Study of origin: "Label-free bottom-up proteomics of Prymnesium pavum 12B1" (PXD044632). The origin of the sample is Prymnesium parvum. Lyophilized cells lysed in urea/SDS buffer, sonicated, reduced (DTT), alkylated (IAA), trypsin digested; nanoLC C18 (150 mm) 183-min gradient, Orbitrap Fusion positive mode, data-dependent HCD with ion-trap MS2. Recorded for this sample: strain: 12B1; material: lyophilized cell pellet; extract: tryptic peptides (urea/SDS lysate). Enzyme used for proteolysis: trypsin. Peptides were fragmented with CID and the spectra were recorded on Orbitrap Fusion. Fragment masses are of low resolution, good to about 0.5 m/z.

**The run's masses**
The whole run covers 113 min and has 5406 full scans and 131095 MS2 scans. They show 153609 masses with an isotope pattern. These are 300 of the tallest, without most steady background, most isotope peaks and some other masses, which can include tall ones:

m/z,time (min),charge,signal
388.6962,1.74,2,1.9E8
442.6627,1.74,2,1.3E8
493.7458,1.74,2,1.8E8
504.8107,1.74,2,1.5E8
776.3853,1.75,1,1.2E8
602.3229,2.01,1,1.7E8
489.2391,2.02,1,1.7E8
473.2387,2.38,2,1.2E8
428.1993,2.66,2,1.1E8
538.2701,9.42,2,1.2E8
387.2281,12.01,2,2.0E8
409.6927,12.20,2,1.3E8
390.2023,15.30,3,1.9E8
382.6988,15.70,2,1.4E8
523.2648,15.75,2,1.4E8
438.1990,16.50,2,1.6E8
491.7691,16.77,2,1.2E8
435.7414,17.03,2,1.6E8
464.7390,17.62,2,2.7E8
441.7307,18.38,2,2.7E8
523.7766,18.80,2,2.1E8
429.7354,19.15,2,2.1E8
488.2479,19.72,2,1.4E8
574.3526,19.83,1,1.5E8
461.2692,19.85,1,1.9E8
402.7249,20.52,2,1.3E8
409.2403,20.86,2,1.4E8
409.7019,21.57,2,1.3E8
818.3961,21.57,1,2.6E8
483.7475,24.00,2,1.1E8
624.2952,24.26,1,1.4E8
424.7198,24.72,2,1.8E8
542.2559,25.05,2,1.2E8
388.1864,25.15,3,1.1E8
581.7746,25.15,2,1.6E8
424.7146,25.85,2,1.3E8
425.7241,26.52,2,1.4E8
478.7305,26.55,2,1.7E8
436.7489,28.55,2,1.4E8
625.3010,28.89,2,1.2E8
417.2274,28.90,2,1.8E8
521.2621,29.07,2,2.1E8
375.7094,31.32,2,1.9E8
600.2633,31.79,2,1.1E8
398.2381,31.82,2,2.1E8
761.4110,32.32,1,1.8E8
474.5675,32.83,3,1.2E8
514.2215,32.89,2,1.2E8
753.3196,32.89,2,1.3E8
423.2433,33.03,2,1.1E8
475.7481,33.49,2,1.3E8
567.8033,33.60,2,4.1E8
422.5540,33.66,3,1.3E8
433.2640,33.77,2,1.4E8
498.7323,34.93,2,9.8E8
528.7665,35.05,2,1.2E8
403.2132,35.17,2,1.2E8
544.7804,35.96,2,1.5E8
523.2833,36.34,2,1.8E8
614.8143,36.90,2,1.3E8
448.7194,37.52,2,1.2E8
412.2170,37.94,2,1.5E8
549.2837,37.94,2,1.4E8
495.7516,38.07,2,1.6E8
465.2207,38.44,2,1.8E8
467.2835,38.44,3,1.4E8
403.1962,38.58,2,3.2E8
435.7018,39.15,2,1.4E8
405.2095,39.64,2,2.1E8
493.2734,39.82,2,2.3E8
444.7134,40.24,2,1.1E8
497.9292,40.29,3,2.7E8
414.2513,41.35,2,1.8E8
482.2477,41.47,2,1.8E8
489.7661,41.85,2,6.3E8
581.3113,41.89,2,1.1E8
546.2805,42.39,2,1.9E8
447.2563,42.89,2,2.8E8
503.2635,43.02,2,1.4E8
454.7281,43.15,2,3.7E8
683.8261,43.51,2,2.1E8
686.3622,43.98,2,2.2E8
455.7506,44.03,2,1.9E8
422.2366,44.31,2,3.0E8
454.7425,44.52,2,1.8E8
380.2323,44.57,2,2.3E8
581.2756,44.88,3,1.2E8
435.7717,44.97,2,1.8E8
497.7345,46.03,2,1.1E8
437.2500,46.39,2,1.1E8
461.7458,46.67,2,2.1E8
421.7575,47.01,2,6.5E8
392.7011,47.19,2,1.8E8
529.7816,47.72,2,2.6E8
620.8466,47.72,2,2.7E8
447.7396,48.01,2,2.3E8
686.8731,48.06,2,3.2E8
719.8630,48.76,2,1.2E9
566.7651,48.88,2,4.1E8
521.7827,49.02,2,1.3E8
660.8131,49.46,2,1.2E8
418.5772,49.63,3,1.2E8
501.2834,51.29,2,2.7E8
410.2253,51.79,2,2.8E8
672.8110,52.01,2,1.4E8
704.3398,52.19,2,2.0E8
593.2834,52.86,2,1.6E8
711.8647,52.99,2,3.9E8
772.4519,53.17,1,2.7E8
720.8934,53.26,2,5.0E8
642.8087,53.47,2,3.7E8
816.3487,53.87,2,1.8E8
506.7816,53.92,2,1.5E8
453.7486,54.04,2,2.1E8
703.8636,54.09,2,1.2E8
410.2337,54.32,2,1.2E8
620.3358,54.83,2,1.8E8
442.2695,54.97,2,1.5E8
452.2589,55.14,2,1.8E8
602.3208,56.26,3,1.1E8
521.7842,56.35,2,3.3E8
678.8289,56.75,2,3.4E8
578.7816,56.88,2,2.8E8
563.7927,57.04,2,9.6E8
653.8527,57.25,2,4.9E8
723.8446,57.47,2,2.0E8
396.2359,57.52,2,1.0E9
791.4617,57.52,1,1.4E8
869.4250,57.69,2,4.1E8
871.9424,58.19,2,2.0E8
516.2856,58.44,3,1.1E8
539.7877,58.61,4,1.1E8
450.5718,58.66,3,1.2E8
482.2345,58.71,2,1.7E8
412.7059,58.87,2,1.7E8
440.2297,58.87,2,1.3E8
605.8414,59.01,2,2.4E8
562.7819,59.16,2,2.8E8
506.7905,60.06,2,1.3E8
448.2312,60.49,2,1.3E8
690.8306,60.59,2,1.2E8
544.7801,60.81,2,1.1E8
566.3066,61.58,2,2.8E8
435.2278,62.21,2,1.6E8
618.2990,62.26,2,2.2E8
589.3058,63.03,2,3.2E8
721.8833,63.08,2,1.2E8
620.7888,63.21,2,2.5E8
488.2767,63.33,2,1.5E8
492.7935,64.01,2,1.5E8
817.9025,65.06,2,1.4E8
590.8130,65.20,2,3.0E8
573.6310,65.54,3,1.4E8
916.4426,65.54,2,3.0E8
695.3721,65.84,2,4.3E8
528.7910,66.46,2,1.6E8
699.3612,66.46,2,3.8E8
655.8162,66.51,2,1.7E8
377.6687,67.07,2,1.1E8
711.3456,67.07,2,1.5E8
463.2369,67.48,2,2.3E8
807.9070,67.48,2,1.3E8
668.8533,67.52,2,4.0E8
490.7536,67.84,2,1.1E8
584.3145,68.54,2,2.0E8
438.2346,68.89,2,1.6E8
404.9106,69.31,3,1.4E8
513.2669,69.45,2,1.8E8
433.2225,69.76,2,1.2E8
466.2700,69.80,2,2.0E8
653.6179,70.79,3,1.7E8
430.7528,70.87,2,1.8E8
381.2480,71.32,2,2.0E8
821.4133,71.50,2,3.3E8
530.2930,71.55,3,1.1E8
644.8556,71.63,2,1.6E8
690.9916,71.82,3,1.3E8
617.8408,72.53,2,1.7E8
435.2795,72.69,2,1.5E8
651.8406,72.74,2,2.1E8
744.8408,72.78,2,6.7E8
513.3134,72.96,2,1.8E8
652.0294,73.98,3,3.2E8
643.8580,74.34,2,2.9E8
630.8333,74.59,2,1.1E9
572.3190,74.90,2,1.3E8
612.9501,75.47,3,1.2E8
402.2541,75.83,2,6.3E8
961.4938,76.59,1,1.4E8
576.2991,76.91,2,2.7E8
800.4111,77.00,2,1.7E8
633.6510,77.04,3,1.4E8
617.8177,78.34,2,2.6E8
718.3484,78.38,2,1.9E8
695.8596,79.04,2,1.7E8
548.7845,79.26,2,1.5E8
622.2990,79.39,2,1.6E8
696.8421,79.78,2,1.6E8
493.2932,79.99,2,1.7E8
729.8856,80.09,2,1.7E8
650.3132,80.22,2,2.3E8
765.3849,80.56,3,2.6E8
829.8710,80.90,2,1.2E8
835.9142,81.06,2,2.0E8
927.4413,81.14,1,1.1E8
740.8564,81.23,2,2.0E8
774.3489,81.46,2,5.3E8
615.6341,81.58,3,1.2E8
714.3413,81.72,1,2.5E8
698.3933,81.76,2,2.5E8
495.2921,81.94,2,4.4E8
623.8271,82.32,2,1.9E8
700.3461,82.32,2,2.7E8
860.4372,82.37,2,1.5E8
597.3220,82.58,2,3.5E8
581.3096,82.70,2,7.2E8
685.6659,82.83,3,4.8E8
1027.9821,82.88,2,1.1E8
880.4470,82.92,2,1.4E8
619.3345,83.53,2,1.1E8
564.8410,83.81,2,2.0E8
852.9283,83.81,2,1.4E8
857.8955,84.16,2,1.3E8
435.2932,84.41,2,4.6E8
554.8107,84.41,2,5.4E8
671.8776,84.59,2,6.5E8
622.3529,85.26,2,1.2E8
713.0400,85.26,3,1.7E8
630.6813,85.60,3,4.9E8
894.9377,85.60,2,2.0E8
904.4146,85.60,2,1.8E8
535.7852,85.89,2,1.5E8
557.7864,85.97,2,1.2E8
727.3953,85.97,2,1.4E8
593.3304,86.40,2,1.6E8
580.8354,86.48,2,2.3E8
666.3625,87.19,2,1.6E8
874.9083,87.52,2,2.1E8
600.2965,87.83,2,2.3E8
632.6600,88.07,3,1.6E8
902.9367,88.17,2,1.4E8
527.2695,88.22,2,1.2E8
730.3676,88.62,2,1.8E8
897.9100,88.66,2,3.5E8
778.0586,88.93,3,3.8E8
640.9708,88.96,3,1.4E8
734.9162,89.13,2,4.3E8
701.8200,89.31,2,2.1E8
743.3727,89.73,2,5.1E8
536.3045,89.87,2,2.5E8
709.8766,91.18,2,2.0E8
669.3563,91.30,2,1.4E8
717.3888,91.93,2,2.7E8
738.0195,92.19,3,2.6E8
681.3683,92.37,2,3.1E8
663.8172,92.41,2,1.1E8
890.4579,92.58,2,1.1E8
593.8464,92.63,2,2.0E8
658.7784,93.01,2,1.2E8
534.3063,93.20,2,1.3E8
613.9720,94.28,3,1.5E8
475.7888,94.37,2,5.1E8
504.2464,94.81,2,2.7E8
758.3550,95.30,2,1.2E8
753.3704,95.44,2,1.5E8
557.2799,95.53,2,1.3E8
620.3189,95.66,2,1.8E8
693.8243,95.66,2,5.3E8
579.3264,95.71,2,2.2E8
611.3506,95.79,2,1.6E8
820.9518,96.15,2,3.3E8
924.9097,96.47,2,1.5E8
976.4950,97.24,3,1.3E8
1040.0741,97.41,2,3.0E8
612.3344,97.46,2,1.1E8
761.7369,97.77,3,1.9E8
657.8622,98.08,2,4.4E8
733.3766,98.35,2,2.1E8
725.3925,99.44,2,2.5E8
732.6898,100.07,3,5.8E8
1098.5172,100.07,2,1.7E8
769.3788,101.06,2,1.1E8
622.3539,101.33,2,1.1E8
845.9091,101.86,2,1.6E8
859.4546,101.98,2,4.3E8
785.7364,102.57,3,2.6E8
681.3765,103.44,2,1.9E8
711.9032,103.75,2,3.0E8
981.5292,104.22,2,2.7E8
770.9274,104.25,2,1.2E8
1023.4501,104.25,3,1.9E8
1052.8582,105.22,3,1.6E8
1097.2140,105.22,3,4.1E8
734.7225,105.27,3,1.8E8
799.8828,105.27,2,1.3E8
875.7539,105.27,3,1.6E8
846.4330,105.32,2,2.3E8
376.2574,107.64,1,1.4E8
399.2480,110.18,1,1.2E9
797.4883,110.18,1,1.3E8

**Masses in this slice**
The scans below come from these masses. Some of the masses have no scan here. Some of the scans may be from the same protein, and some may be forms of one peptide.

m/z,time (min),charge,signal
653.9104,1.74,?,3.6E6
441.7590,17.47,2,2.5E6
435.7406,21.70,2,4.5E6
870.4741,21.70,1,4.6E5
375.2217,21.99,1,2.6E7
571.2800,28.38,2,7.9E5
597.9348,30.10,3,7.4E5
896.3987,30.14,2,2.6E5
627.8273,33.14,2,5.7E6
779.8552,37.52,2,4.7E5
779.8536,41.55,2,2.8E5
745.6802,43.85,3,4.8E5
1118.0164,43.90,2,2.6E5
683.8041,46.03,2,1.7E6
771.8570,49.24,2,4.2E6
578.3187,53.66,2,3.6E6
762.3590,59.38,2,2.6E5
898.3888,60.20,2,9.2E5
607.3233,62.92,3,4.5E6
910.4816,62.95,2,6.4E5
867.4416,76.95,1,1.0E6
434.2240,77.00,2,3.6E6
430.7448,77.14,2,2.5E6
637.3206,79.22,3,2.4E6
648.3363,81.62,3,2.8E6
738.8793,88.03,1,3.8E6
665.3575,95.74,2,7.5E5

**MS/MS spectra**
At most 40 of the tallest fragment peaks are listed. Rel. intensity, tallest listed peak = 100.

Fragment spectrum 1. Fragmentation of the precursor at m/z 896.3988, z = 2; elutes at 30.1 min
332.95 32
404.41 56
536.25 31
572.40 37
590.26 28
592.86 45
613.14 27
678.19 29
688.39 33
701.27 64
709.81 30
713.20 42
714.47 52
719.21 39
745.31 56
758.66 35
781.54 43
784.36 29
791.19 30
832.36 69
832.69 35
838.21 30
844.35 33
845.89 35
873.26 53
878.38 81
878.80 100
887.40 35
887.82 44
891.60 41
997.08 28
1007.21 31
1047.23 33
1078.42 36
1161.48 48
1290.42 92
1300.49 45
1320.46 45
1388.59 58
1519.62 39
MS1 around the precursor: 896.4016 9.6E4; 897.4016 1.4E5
Peak labels: y3 = 332.95, y4 = 404.41, y6 = 590.26, y9 = 891.60, y11 = 1047.23, y12 = 1161.48, y13 = 1290.42, y14^2+ = 709.81, b7 = 745.31, b14 = 1388.59, b6-H2O = 613.14, b8-H2O = 784.36, precursor-H2O^2+ = 887.82
Candidate peptides: {"SDGNKENGVSDVADAEGK": "90%"}

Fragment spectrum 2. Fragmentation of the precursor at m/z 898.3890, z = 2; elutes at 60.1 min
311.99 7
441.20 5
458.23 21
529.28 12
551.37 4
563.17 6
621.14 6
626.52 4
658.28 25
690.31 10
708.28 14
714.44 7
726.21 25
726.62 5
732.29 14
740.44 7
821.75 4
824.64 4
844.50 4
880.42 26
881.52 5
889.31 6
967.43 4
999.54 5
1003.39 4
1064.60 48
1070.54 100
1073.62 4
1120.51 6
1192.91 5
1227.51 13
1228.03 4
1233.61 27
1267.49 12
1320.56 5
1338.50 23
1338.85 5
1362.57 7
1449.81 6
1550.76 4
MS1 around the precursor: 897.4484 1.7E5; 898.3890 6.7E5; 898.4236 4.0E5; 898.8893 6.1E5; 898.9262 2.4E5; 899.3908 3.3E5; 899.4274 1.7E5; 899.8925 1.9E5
Peak labels: y4 = 458.23, y5 = 529.28, y6 = 658.28, y8 = 844.50, y10 = 1070.54, y11 = 1233.61, y12 = 1362.57, b6 = 563.17, b7 = 726.21, b12 = 1267.49, b13 = 1338.50, b15 = 1550.76, y4-NH3 = 441.20, y7-NH3 = 740.44, b7-H2O = 708.28, b11-H2O = 1120.51, b13-H2O = 1320.56, precursor-H2O^2+ = 889.31
Candidate peptides: {"GMASSEYPESVEAPDAR": "99%"}

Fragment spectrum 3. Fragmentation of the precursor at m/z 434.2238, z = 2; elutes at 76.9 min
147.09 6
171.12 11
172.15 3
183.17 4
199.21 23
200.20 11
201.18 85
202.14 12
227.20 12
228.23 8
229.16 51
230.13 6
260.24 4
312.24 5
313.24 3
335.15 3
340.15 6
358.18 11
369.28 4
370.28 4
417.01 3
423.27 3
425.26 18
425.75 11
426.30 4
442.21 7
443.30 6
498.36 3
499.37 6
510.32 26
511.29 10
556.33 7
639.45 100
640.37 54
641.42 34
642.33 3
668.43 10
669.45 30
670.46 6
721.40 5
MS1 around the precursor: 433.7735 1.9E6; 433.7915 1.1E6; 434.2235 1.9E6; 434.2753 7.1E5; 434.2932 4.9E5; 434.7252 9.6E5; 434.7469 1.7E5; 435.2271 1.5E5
Peak labels: y1 = 147.09, y2 = 260.24, y3 = 423.27, y4 = 510.32, y5 = 639.45, b2 = 229.16, b3 = 358.18, b6 = 721.40, b3-H2O = 340.15, a2 = 201.18, precursor-H2O^2+ = 425.26, y4 isotope = 511.29, y5 isotope = 640.37
Candidate peptides: {"DLESYLK": "98%"}

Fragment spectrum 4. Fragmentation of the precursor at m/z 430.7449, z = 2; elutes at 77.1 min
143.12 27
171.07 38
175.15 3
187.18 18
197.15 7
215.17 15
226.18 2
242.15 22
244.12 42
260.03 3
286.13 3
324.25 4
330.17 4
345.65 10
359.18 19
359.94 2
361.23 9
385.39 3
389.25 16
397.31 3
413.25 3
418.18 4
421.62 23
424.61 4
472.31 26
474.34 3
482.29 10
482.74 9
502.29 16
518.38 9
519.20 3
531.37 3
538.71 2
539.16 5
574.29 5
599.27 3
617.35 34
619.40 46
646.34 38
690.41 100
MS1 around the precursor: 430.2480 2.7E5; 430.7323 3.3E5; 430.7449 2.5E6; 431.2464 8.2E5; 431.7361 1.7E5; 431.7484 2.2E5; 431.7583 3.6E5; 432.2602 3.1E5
Peak labels: y2 = 244.12, y3 = 359.18, y4 = 472.31, y5 = 619.40, y6 = 690.41, y6^2+ = 345.65, b2 = 171.07, b3 = 242.15, b4 = 389.25, b5 = 502.29, b6 = 617.35, y2-H2O = 226.18, b6-H2O = 599.27, a2 = 143.12, a4 = 361.23, a5 = 474.34, precursor-H2O^2+ = 421.62
Candidate peptides: {"GLAFLDPK": "99%"}

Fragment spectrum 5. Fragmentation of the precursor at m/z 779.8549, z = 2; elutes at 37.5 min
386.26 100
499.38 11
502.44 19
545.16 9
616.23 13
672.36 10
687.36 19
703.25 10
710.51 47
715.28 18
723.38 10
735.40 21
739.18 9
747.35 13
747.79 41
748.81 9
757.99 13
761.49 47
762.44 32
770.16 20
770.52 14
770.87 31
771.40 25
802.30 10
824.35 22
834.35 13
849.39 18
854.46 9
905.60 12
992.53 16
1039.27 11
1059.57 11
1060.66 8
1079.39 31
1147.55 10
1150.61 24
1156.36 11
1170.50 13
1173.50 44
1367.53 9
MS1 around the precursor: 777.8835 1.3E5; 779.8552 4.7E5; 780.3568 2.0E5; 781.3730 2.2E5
Peak labels: y3 = 386.26, y4 = 499.38, y6 = 710.51, y7 = 824.35, y10 = 1170.50, b6 = 735.40, b7 = 849.39, b10 = 1173.50, b10-NH3 = 1156.36, b12-NH3 = 1367.53, precursor-H2O^2+ = 770.87
Candidate peptides: {"MQEM(ox)AQNPNLPNR": "85%"}

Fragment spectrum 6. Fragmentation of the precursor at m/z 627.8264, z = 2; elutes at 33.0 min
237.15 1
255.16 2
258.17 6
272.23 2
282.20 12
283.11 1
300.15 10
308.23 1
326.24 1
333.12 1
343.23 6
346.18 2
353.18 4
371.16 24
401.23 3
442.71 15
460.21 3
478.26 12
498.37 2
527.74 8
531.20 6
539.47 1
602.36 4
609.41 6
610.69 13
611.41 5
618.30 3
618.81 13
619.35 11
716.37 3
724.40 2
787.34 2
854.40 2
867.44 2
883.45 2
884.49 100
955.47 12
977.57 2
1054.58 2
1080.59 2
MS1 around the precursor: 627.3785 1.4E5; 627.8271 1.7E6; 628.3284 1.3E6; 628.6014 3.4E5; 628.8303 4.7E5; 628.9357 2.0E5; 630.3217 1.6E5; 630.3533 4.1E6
Peak labels: y3 = 346.18, y4 = 460.21, y5 = 531.20, y6 = 602.36, y7 = 716.37, y9 = 884.49, y9^2+ = 442.71, y10 = 955.47, y10^2+ = 478.26, y11 = 1054.58, y11^2+ = 527.74, b3 = 300.15, b4 = 371.16, b8 = 724.40, b12 = 1080.59, b3-H2O = 282.20, b4-H2O = 353.18, a4 = 343.23, precursor-H2O^2+ = 618.81
Candidate peptides: {"LSVAPANAANGNR": "99%"}

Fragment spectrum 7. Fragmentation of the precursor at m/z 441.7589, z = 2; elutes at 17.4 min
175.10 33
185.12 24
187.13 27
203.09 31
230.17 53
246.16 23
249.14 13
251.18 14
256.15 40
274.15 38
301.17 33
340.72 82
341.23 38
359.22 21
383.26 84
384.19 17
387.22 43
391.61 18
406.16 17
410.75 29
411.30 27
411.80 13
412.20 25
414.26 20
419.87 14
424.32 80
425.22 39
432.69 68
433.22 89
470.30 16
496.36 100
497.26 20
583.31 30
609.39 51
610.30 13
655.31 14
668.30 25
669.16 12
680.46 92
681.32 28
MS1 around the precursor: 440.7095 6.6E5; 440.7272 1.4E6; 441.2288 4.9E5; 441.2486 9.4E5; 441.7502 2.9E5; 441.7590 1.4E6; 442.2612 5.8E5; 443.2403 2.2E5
Peak labels: y3 = 383.26, y4 = 496.36, y5 = 609.39, y6 = 680.46, y6^2+ = 340.72, b2 = 203.09, b3 = 274.15, b4 = 387.22, b2-H2O = 185.12, b3-H2O = 256.15, a4 = 359.22, y1 or a2 = 175.10, y2 or a3 = 246.16, precursor-H2O^2+ = 432.69, y3 isotope = 384.19, y4 isotope = 497.26, y5 isotope = 610.30, y6 isotope = 681.32
Candidate peptides: {"TTALIHAR": "99%"}

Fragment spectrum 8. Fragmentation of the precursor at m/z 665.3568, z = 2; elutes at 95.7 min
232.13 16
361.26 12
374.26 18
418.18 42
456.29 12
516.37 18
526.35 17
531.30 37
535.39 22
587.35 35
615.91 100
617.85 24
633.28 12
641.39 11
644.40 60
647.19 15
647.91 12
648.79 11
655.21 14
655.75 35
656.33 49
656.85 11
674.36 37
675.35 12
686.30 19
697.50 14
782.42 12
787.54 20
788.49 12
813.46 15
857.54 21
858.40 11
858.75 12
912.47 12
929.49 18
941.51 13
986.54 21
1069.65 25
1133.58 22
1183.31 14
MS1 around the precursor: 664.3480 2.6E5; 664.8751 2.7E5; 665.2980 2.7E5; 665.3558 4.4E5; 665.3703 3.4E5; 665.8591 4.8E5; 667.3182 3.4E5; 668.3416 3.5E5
Peak labels: y2 = 232.13, y3 = 361.26, y4 = 418.18, y5 = 531.30, y6 = 644.40, y8 = 857.54, y9 = 986.54, y10 = 1133.58, y11^2+ = 615.91, b5 = 587.35, b6 = 686.30, b8 = 912.47, b7-NH3 = 782.42, a9 = 941.51, precursor-H2O^2+ = 656.33, y8 isotope = 858.40
Candidate peptides: {"VPFENVLLGEGR": "99%"}

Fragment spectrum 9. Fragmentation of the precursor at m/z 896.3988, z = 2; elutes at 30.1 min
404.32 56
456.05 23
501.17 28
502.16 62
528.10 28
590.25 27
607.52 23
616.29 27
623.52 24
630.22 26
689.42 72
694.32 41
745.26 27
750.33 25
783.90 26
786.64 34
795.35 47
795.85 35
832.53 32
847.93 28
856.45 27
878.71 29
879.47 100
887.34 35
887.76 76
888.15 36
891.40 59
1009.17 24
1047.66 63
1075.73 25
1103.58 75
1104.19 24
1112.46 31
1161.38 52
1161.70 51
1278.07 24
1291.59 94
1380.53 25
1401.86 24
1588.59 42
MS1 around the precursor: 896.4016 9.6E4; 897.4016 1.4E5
Same precursor as scan 1 and at about the same time. Shared peaks include that scan's b7, y4, y6, y9, y11 and y12.
Peak labels: y4 = 404.32, y6 = 590.25, y7 = 689.42, y9 = 891.40, y11 = 1047.66, y12 = 1161.38, y16^2+ = 795.85, b5 = 502.16, b7 = 745.26, b11 = 1103.58, b16 = 1588.59, y5-H2O = 501.17, y14-NH3 = 1401.86, precursor-H2O^2+ = 887.76
Candidate peptides: {"SDGNKENGVSDVADAEGK": "99%"}

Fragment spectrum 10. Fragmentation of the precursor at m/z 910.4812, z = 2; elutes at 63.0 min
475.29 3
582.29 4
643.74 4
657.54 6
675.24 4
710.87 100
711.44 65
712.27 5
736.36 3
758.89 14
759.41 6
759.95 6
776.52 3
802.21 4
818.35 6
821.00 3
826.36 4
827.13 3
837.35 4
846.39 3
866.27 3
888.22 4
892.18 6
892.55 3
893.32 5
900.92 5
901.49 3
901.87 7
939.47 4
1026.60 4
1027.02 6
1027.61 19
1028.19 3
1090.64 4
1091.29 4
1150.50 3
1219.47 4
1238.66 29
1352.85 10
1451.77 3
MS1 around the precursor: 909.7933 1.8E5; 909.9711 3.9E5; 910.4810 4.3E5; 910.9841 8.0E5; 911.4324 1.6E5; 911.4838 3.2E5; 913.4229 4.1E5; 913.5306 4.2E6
Peak labels: y4 = 475.29, y8 = 939.47, y11 = 1238.66, y12 = 1352.85, y13 = 1451.77, b6 = 582.29, precursor-H2O^2+ = 901.49
Candidate peptides: {"AIAIVNPTTHEVVNADR": "90%"}

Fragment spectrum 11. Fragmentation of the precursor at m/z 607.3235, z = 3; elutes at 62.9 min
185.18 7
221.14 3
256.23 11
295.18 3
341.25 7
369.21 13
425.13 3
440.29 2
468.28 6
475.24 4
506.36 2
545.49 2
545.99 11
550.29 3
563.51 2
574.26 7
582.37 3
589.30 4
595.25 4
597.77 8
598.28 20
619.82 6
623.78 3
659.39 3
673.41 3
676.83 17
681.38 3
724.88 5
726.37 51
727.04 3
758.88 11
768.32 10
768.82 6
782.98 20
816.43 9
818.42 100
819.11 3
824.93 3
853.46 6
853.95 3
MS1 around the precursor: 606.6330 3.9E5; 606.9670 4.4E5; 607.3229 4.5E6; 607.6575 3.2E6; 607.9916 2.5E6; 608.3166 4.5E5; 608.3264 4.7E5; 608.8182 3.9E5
Peak labels: y4 = 475.24, y5 = 574.26, y11^2+ = 619.82, y12^2+ = 676.83, y13^2+ = 726.37, y14^2+ = 782.98, y15^2+ = 818.42, y15^3+ = 545.99, b2 = 185.18, b3 = 256.23, b4 = 369.21, b5 = 468.28, b6 = 582.37, b12^2+ = 623.78
Candidate peptides: {"AIAIVNPTTHEVVNADR": "99%"}

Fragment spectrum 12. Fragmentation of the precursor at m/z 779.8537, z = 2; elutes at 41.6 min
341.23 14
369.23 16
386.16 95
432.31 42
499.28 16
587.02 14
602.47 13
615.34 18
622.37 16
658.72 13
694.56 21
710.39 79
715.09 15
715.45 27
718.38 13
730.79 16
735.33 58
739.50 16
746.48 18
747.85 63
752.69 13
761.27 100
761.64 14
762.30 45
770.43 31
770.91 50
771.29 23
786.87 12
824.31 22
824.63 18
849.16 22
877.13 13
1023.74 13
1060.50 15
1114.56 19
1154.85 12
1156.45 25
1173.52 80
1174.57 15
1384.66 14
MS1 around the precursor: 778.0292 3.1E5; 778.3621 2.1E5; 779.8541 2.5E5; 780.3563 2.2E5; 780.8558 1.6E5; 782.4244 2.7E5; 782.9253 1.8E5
Same precursor as scan 5, but 4 min later. A modification may sit on another residue here, which would move the fragments between the two sites. Shared peaks include scan 5's b6, b7, b10, y3, y4, y6 and y7.
Peak labels: y3 = 386.16, y4 = 499.28, y6 = 710.39, y7 = 824.31, b6 = 735.33, b7 = 849.16, b9 = 1060.50, b10 = 1173.52, b12 = 1384.66, y3-NH3 = 369.23, b10-NH3 = 1156.45, precursor-H2O^2+ = 770.91, b10 isotope = 1174.57
Candidate peptides: {"M(ox)QEMAQNPNLPNR": "80%", "MQEM(ox)AQNPNLPNR": "20%"}
The doubt is over which residue is modified.

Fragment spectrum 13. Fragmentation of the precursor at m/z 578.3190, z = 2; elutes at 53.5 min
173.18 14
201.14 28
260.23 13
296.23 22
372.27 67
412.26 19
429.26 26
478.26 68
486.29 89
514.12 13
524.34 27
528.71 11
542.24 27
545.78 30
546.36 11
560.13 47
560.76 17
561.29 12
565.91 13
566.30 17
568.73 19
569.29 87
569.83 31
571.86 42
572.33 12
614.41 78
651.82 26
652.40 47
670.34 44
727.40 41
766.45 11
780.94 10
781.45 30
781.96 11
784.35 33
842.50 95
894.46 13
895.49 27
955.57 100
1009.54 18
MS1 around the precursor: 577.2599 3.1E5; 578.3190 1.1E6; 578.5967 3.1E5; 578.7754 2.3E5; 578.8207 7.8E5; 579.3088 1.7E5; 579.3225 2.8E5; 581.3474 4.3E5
Peak labels: y3 = 372.27, y4 = 486.29, y5 = 614.41, y6 = 727.40, y7 = 842.50, y8 = 955.57, y8^2+ = 478.26, b2 = 201.14, b4 = 429.26, b5 = 542.24, b6 = 670.34, b7 = 784.35, b9 = 1009.54, b3-H2O = 296.23, b4-NH3 = 412.26, b5-H2O = 524.34, b6-H2O = 652.40, b7-H2O = 766.45, a2 = 173.18, precursor-H2O^2+ = 569.29
Candidate peptides: {"VTIDLQNPQK": "99%"}

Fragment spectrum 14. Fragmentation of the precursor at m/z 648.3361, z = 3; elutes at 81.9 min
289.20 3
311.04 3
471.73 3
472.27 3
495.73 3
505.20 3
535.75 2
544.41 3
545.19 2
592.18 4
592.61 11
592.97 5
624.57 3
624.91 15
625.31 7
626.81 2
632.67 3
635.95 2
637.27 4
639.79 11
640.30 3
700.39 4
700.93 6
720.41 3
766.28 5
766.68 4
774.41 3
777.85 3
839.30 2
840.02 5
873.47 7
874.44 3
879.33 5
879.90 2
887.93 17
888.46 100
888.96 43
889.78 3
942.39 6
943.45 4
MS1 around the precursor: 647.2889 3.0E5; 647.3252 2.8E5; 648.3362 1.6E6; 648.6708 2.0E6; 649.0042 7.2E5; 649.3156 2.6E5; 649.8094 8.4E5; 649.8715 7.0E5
Peak labels: y2 = 289.20, y4 = 505.20, y8 = 942.39, y8^2+ = 471.73, y11^2+ = 635.95, y12^2+ = 700.39, y15^2+ = 887.93, y15^3+ = 592.61, y16^3+ = 624.91, b5 = 544.41, b7 = 774.41, b8 = 873.47, b8 isotope = 874.44, y8 isotope = 943.45
Candidate peptides: {"APPFMETVKPLVQSENR": "99%"}

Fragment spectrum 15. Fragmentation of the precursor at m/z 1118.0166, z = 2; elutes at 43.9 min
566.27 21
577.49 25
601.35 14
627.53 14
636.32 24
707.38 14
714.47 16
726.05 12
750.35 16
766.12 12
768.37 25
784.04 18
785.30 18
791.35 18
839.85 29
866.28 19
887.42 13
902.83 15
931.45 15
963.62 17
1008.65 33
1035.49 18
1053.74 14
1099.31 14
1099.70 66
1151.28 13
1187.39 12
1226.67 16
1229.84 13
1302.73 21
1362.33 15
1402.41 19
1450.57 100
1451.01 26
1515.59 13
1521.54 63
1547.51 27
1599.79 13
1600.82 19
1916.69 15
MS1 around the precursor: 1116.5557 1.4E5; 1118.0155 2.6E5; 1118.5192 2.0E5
Peak labels: y6 = 636.32, y7 = 707.38, y13 = 1151.28, y16 = 1450.57, y16^2+ = 726.05, y17 = 1521.54, b7 = 714.47, b8 = 785.30, b18 = 1599.79, b21 = 1916.69, b8-NH3 = 768.37
Candidate peptides: {"LDAAQSQAPSDSGASAAASTEATK": "90%"}

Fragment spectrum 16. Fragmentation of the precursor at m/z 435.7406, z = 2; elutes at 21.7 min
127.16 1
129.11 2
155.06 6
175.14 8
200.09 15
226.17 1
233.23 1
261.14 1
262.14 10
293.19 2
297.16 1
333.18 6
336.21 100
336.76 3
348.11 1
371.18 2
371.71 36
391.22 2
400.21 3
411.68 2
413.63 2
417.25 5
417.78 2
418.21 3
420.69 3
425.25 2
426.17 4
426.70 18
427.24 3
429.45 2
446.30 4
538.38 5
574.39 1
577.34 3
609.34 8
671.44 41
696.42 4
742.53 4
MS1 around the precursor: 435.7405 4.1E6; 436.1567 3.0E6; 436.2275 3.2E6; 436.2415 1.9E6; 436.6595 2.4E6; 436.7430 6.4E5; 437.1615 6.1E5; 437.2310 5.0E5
Peak labels: y1 = 175.14, y2 = 262.14, y3 = 333.18, y4 = 446.30, y6 = 671.44, y6^2+ = 336.21, y7 = 742.53, y7^2+ = 371.71, b2 = 129.11, b3 = 200.09, b4 = 297.16, b5 = 425.25, b6 = 538.38, b7 = 609.34, b8 = 696.42, precursor-H2O^2+ = 426.70
Candidate peptides: {"GAAPQLASR": "99%"}

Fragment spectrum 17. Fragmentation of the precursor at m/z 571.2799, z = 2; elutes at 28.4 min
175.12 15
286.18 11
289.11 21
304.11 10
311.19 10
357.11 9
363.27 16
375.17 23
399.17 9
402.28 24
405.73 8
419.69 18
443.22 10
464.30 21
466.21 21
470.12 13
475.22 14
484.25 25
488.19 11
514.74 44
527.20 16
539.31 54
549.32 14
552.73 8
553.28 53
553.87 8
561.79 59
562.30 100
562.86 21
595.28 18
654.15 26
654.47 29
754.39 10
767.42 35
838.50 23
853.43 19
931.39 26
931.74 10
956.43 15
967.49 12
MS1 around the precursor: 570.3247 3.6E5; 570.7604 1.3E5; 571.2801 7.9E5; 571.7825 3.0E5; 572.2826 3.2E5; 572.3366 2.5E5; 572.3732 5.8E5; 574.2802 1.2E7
Peak labels: y2 = 289.11, y3 = 402.28, y4 = 539.31, y5 = 654.47, y6 = 767.42, y7 = 838.50, y7^2+ = 419.69, b3 = 304.11, b4 = 375.17, b5 = 488.19, b8 = 853.43, b3-H2O = 286.18, b4-H2O = 357.11, b2 or y1 = 175.12, y8^2+ or b9^2+ = 484.25, y8 or b9 = 967.49, precursor-H2O^2+ = 562.30
Candidate peptides: {"SSEALDHLNR": "99%"}

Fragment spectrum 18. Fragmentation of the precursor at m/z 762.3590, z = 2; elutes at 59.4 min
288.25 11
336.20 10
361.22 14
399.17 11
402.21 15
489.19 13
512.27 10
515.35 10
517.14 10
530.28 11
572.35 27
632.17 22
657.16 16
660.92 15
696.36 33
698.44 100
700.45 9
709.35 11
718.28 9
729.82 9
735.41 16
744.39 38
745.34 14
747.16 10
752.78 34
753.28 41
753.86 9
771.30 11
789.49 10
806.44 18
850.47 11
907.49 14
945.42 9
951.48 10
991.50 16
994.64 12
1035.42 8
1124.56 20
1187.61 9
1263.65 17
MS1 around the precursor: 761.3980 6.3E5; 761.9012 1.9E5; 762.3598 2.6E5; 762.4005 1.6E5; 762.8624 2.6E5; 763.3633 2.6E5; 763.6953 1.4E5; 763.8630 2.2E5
Peak labels: y3 = 402.21, y4 = 515.35, y5 = 572.35, y6 = 735.41, y7 = 806.44, y8 = 907.49, y9 = 994.64, b5 = 530.28, b7 = 718.28, b5-H2O = 512.27, b8-H2O = 771.30, y7-NH3 or b8 = 789.49, precursor-H2O^2+ = 753.28
Candidate peptides: {"EAEEASTAYGLQVR": "90%"}

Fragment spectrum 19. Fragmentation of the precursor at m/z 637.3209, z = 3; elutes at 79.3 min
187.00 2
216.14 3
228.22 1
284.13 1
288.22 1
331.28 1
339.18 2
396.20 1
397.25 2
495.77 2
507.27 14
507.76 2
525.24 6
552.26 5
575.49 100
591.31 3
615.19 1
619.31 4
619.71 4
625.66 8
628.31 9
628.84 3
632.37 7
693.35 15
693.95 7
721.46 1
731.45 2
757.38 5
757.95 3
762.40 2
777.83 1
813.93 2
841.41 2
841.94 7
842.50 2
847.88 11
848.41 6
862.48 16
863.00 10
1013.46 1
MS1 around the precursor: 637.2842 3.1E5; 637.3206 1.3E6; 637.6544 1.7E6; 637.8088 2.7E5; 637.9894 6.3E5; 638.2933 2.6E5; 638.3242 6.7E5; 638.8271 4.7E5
Peak labels: y13^2+ = 757.38, y14^2+ = 813.93, y15^2+ = 862.48, y15^3+ = 575.49, b4 = 397.25, b5 = 525.24, b5-H2O = 507.27, b7 or y12^2+ = 693.35
Candidate peptides: {"GEPIQPAYQMEVAHALR": "90%"}

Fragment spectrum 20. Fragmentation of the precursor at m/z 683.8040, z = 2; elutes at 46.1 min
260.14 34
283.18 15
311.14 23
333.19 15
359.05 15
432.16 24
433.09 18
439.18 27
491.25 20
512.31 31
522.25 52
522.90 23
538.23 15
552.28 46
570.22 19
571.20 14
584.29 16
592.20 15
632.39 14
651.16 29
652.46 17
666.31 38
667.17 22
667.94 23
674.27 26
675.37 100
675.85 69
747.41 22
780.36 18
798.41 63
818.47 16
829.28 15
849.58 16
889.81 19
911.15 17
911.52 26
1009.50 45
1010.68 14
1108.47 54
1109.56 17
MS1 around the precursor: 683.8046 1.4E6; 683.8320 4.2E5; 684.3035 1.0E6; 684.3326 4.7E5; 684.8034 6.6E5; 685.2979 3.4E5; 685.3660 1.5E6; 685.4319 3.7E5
Peak labels: y3 = 432.16, y5 = 632.39, y6 = 747.41, b2 = 260.14, b3 = 359.05, a4 = 491.25
Candidate peptides: {"VC(cam)VC(cam)TDSIEQR": "90%"}

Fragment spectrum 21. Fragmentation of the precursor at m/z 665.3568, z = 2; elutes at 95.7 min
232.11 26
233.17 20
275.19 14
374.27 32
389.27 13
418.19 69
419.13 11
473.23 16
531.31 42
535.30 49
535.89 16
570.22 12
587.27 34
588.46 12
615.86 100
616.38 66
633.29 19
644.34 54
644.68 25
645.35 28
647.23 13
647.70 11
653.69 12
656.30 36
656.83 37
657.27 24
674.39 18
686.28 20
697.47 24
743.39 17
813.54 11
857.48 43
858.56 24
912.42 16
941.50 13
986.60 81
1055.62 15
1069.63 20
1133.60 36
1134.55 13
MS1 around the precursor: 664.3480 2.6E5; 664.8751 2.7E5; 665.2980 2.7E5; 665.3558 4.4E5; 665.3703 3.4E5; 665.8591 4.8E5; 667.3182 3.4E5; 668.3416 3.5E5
Same precursor as scan 8 and at about the same time. The peaks in common include scan 8's y2, y4, y5, y6, y8, y9, y10 and y11^2+.
Peak labels: y2 = 232.11, y4 = 418.19, y5 = 531.31, y6 = 644.34, y7 = 743.39, y8 = 857.48, y9 = 986.60, y10 = 1133.60, y11^2+ = 615.86, b4 = 473.23, b5 = 587.27, b6 = 686.28, b8 = 912.42, b5-NH3 = 570.22, a9 = 941.50, precursor-H2O^2+ = 656.83, y4 isotope = 419.13, b5 isotope = 588.46, y8 isotope = 858.56, y10 isotope = 1134.55
Candidate peptides: {"VPFENVLLGEGR": "99%"}

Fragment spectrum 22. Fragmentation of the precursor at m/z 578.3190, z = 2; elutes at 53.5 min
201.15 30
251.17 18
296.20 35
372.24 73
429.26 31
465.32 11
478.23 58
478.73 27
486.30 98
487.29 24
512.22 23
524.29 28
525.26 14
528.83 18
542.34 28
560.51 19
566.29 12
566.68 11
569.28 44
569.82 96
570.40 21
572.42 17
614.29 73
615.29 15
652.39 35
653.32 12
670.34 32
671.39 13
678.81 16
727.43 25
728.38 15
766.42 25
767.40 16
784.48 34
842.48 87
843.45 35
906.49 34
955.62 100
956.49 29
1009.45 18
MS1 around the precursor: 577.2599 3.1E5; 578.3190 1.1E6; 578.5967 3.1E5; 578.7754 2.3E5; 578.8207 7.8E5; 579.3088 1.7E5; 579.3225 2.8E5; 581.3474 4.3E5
The same precursor as scan 13 and at about the same time. The peaks in common include that scan's b9, y3, y4, y5, y6, y7, y8 and y8^2+.
Peak labels: y3 = 372.24, y4 = 486.30, y5 = 614.29, y6 = 727.43, y7 = 842.48, y8 = 955.62, y8^2+ = 478.23, y9^2+ = 528.83, b2 = 201.15, b4 = 429.26, b5 = 542.34, b6 = 670.34, b7 = 784.48, b9 = 1009.45, b3-H2O = 296.20, b5-H2O = 524.29, b6-H2O = 652.39, b7-H2O = 766.42, precursor-H2O^2+ = 569.28, y4 isotope = 487.29, y5 isotope = 615.29, b6-H2O isotope = 653.32, b6 isotope = 671.39, y6 isotope = 728.38, y7 isotope = 843.45, y8 isotope = 956.49
Candidate peptides: {"VTIDLQNPQK": "99%"}

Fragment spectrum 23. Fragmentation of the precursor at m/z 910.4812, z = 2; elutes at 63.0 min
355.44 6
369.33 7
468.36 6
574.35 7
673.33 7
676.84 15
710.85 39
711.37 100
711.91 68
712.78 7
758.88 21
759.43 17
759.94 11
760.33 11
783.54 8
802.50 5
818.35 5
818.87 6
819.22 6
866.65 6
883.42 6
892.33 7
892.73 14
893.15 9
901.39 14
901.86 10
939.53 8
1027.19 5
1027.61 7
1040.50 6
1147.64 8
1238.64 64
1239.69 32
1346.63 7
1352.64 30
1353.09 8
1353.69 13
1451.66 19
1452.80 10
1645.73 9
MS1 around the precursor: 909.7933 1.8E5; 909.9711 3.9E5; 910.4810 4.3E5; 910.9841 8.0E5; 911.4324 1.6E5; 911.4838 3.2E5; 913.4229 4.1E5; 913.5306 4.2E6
The same precursor as scan 10 and at about the same time. Recurring here: that scan's y8, y11, y12 and y13.
Peak labels: y5 = 574.35, y6 = 673.33, y7 = 802.50, y8 = 939.53, y9 = 1040.50, y11 = 1238.64, y12 = 1352.64, y12^2+ = 676.84, y13 = 1451.66, y15^2+ = 818.35, b4 = 369.33, b5 = 468.36, b11 = 1147.64, b16 = 1645.73, precursor-H2O^2+ = 901.39, y11 isotope = 1239.69, y13 isotope = 1452.80
Candidate peptides: {"AIAIVNPTTHEVVNADR": "99%"}

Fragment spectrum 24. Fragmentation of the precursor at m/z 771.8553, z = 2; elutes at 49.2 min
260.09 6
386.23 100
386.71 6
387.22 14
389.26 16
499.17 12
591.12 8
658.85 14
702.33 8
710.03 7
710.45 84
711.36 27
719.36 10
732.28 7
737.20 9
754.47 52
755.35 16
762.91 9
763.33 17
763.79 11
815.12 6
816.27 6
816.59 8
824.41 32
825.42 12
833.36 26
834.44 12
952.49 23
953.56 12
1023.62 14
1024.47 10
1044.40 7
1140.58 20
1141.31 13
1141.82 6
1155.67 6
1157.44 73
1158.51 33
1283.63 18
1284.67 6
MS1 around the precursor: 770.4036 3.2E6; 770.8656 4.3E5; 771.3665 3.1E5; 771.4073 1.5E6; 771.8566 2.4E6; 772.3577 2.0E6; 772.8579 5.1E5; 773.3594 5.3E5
Compared with scan 5, this peptide measures about 16.00 Da lighter. Shared peaks include scan 5's y3, y4, y6 and y7. Moved by the same mass: scan 5's b6 to 719.36, b7 to 833.36, b10 to 1157.44.
Peak labels: y3 = 386.23, y4 = 499.17, y6 = 710.45, y7 = 824.41, y8 = 952.49, y9 = 1023.62, y11 = 1283.63, b2 = 260.09, b3 = 389.26, b5 = 591.12, b6 = 719.36, b7 = 833.36, b9 = 1044.40, b10 = 1157.44, b6-NH3 = 702.33, b7-NH3 = 816.27, b10-NH3 = 1140.58, precursor-H2O^2+ = 762.91, y6 isotope = 711.36, y7 isotope = 825.42, b7 isotope = 834.44, y8 isotope = 953.56, y9 isotope = 1024.47, b10 isotope = 1158.51, y11 isotope = 1284.67
Candidate peptides: {"MQEMAQNPNLPNR": "99%"}

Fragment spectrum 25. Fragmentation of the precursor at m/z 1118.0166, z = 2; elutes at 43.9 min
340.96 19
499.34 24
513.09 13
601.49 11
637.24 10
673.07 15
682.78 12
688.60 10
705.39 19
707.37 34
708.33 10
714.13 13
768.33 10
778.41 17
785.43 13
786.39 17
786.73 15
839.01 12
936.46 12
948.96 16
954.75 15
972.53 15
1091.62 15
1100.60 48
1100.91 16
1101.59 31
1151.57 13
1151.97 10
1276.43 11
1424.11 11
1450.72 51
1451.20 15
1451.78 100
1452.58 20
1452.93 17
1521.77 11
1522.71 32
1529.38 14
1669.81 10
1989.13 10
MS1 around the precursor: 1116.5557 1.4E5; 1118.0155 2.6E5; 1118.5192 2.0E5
Same precursor as scan 15 and at about the same time. The peaks in common include that scan's b8, y7, y13, y16 and y17.
Peak labels: y7 = 707.37, y8 = 778.41, y10 = 936.46, y13 = 1151.57, y16 = 1450.72, y17 = 1521.77, b5 = 499.34, b8 = 785.43, b8-NH3 = 768.33, b19-NH3 = 1669.81, y7 isotope = 708.33
Candidate peptides: {"LDAAQSQAPSDSGASAAASTEATK": "90%"}

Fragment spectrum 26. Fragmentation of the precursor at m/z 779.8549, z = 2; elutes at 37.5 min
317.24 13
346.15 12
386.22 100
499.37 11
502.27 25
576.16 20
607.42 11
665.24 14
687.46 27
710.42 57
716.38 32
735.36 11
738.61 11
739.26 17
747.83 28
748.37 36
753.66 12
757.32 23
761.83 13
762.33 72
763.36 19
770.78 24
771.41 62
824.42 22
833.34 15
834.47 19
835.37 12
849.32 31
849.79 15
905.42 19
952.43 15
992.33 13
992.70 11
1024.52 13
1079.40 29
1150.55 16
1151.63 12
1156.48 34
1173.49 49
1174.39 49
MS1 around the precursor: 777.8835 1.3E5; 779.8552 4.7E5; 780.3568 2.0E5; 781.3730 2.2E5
Peak labels: y3 = 386.22, y4 = 499.37, y6 = 710.42, y7 = 824.42, y8 = 952.43, b6 = 735.36, b7 = 849.32, b10 = 1173.49, b10-NH3 = 1156.48, precursor-H2O^2+ = 770.78
Candidate peptides: {"MQEM(ox)AQNPNLPNR": "45%", "M(ox)QEMAQNPNLPNR": "40%"}
The doubt is over which residue is modified.

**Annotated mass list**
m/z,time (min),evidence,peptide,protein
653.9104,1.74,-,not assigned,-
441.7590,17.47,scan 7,TTALIHAR,Eukaryotic translation initiation factor 4 gamma 2 (A0AB34K842)
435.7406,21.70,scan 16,GAAPQLASR,Eukaryotic translation initiation factor 4 gamma 2 (A0AB34K842)
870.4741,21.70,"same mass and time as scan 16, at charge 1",GAAPQLASR,Eukaryotic translation initiation factor 4 gamma 2 (A0AB34K842)
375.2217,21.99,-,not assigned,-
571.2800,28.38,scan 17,SSEALDHLNR,CCR4-NOT transcription complex subunit 10 (A0AB34JYC3)
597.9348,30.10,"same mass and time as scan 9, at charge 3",SDGNKENGVSDVADAEGK,CCR4-NOT transcription complex subunit 10 (A0AB34JYC3)
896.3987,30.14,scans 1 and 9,SDGNKENGVSDVADAEGK,CCR4-NOT transcription complex subunit 10 (A0AB34JYC3)
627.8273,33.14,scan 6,LSVAPANAANGNR,Eukaryotic translation initiation factor 4 gamma 2 (A0AB34K842)
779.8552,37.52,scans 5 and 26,MQEM(ox)AQNPNLPNR,Eukaryotic translation initiation factor 4 gamma 2 (A0AB34K842)
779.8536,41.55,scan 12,M(ox)QEMAQNPNLPNR (site uncertain),Eukaryotic translation initiation factor 4 gamma 2 (A0AB34K842)
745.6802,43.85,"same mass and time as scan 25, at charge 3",LDAAQSQAPSDSGASAAASTEATK,Eukaryotic translation initiation factor 4 gamma 2 (A0AB34K842)
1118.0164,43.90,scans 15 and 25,LDAAQSQAPSDSGASAAASTEATK,Eukaryotic translation initiation factor 4 gamma 2 (A0AB34K842)
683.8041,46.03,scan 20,VC(cam)VC(cam)TDSIEQR,Eukaryotic translation initiation factor 4 gamma 2 (A0AB34K842)
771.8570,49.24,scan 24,MQEMAQNPNLPNR,Eukaryotic translation initiation factor 4 gamma 2 (A0AB34K842)
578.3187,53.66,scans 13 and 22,VTIDLQNPQK,Transglutaminase-like domain-containing protein (A0AB34IC40)
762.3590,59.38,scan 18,EAEEASTAYGLQVR,-
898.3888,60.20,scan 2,GMASSEYPESVEAPDAR,Uncharacterized protein (A0AB34IP92)
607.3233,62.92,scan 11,AIAIVNPTTHEVVNADR,Eukaryotic translation initiation factor 4 gamma 2 (A0AB34K842)
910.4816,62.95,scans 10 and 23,AIAIVNPTTHEVVNADR,Eukaryotic translation initiation factor 4 gamma 2 (A0AB34K842)
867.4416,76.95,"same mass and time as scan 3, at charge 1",DLESYLK,Eukaryotic translation initiation factor 4 gamma 2 (A0AB34K842)
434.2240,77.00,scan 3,DLESYLK,Eukaryotic translation initiation factor 4 gamma 2 (A0AB34K842)
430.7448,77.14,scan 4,GLAFLDPK,Eukaryotic translation initiation factor 4 gamma 2 (A0AB34K842)
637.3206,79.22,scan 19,GEPIQPAYQMEVAHALR,Transglutaminase-like domain-containing protein (A0AB34IC40)
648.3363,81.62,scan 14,APPFMETVKPLVQSENR,Eukaryotic translation initiation factor 4 gamma 2 (A0AB34K842)
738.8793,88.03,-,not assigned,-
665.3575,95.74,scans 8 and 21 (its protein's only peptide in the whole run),VPFENVLLGEGR,Acyl-CoA dehydrogenase (A0AB34J110) (rests on one peptide)

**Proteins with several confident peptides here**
- Scans 1, 9 and 17: 2 peptides of CCR4-NOT transcription complex subunit 10 (AB1Y20_020753, A0AB34JYC3). These scans cover residues 166-183 and 558-567 of its 690 residues.
- Scans 3, 4, 5, 6, 7, 10, 11, 12, 14, 15, 16, 20, 23, 24, 25 and 26: 10 peptides of Eukaryotic translation initiation factor 4 gamma 2 (AB1Y20_001368, A0AB34K842). These scans cover residues 177-193, 237-260, 394-406, 601-617, 829-841, 898-906, 1154-1161, 1177-1183, 1256-1266 and 1323-1330 of its 1351 residues.
- Scans 13, 19 and 22: 2 peptides of Transglutaminase-like domain-containing protein (AB1Y20_016598, A0AB34IC40). These scans cover residues 394-403 and 450-466 of its 622 residues.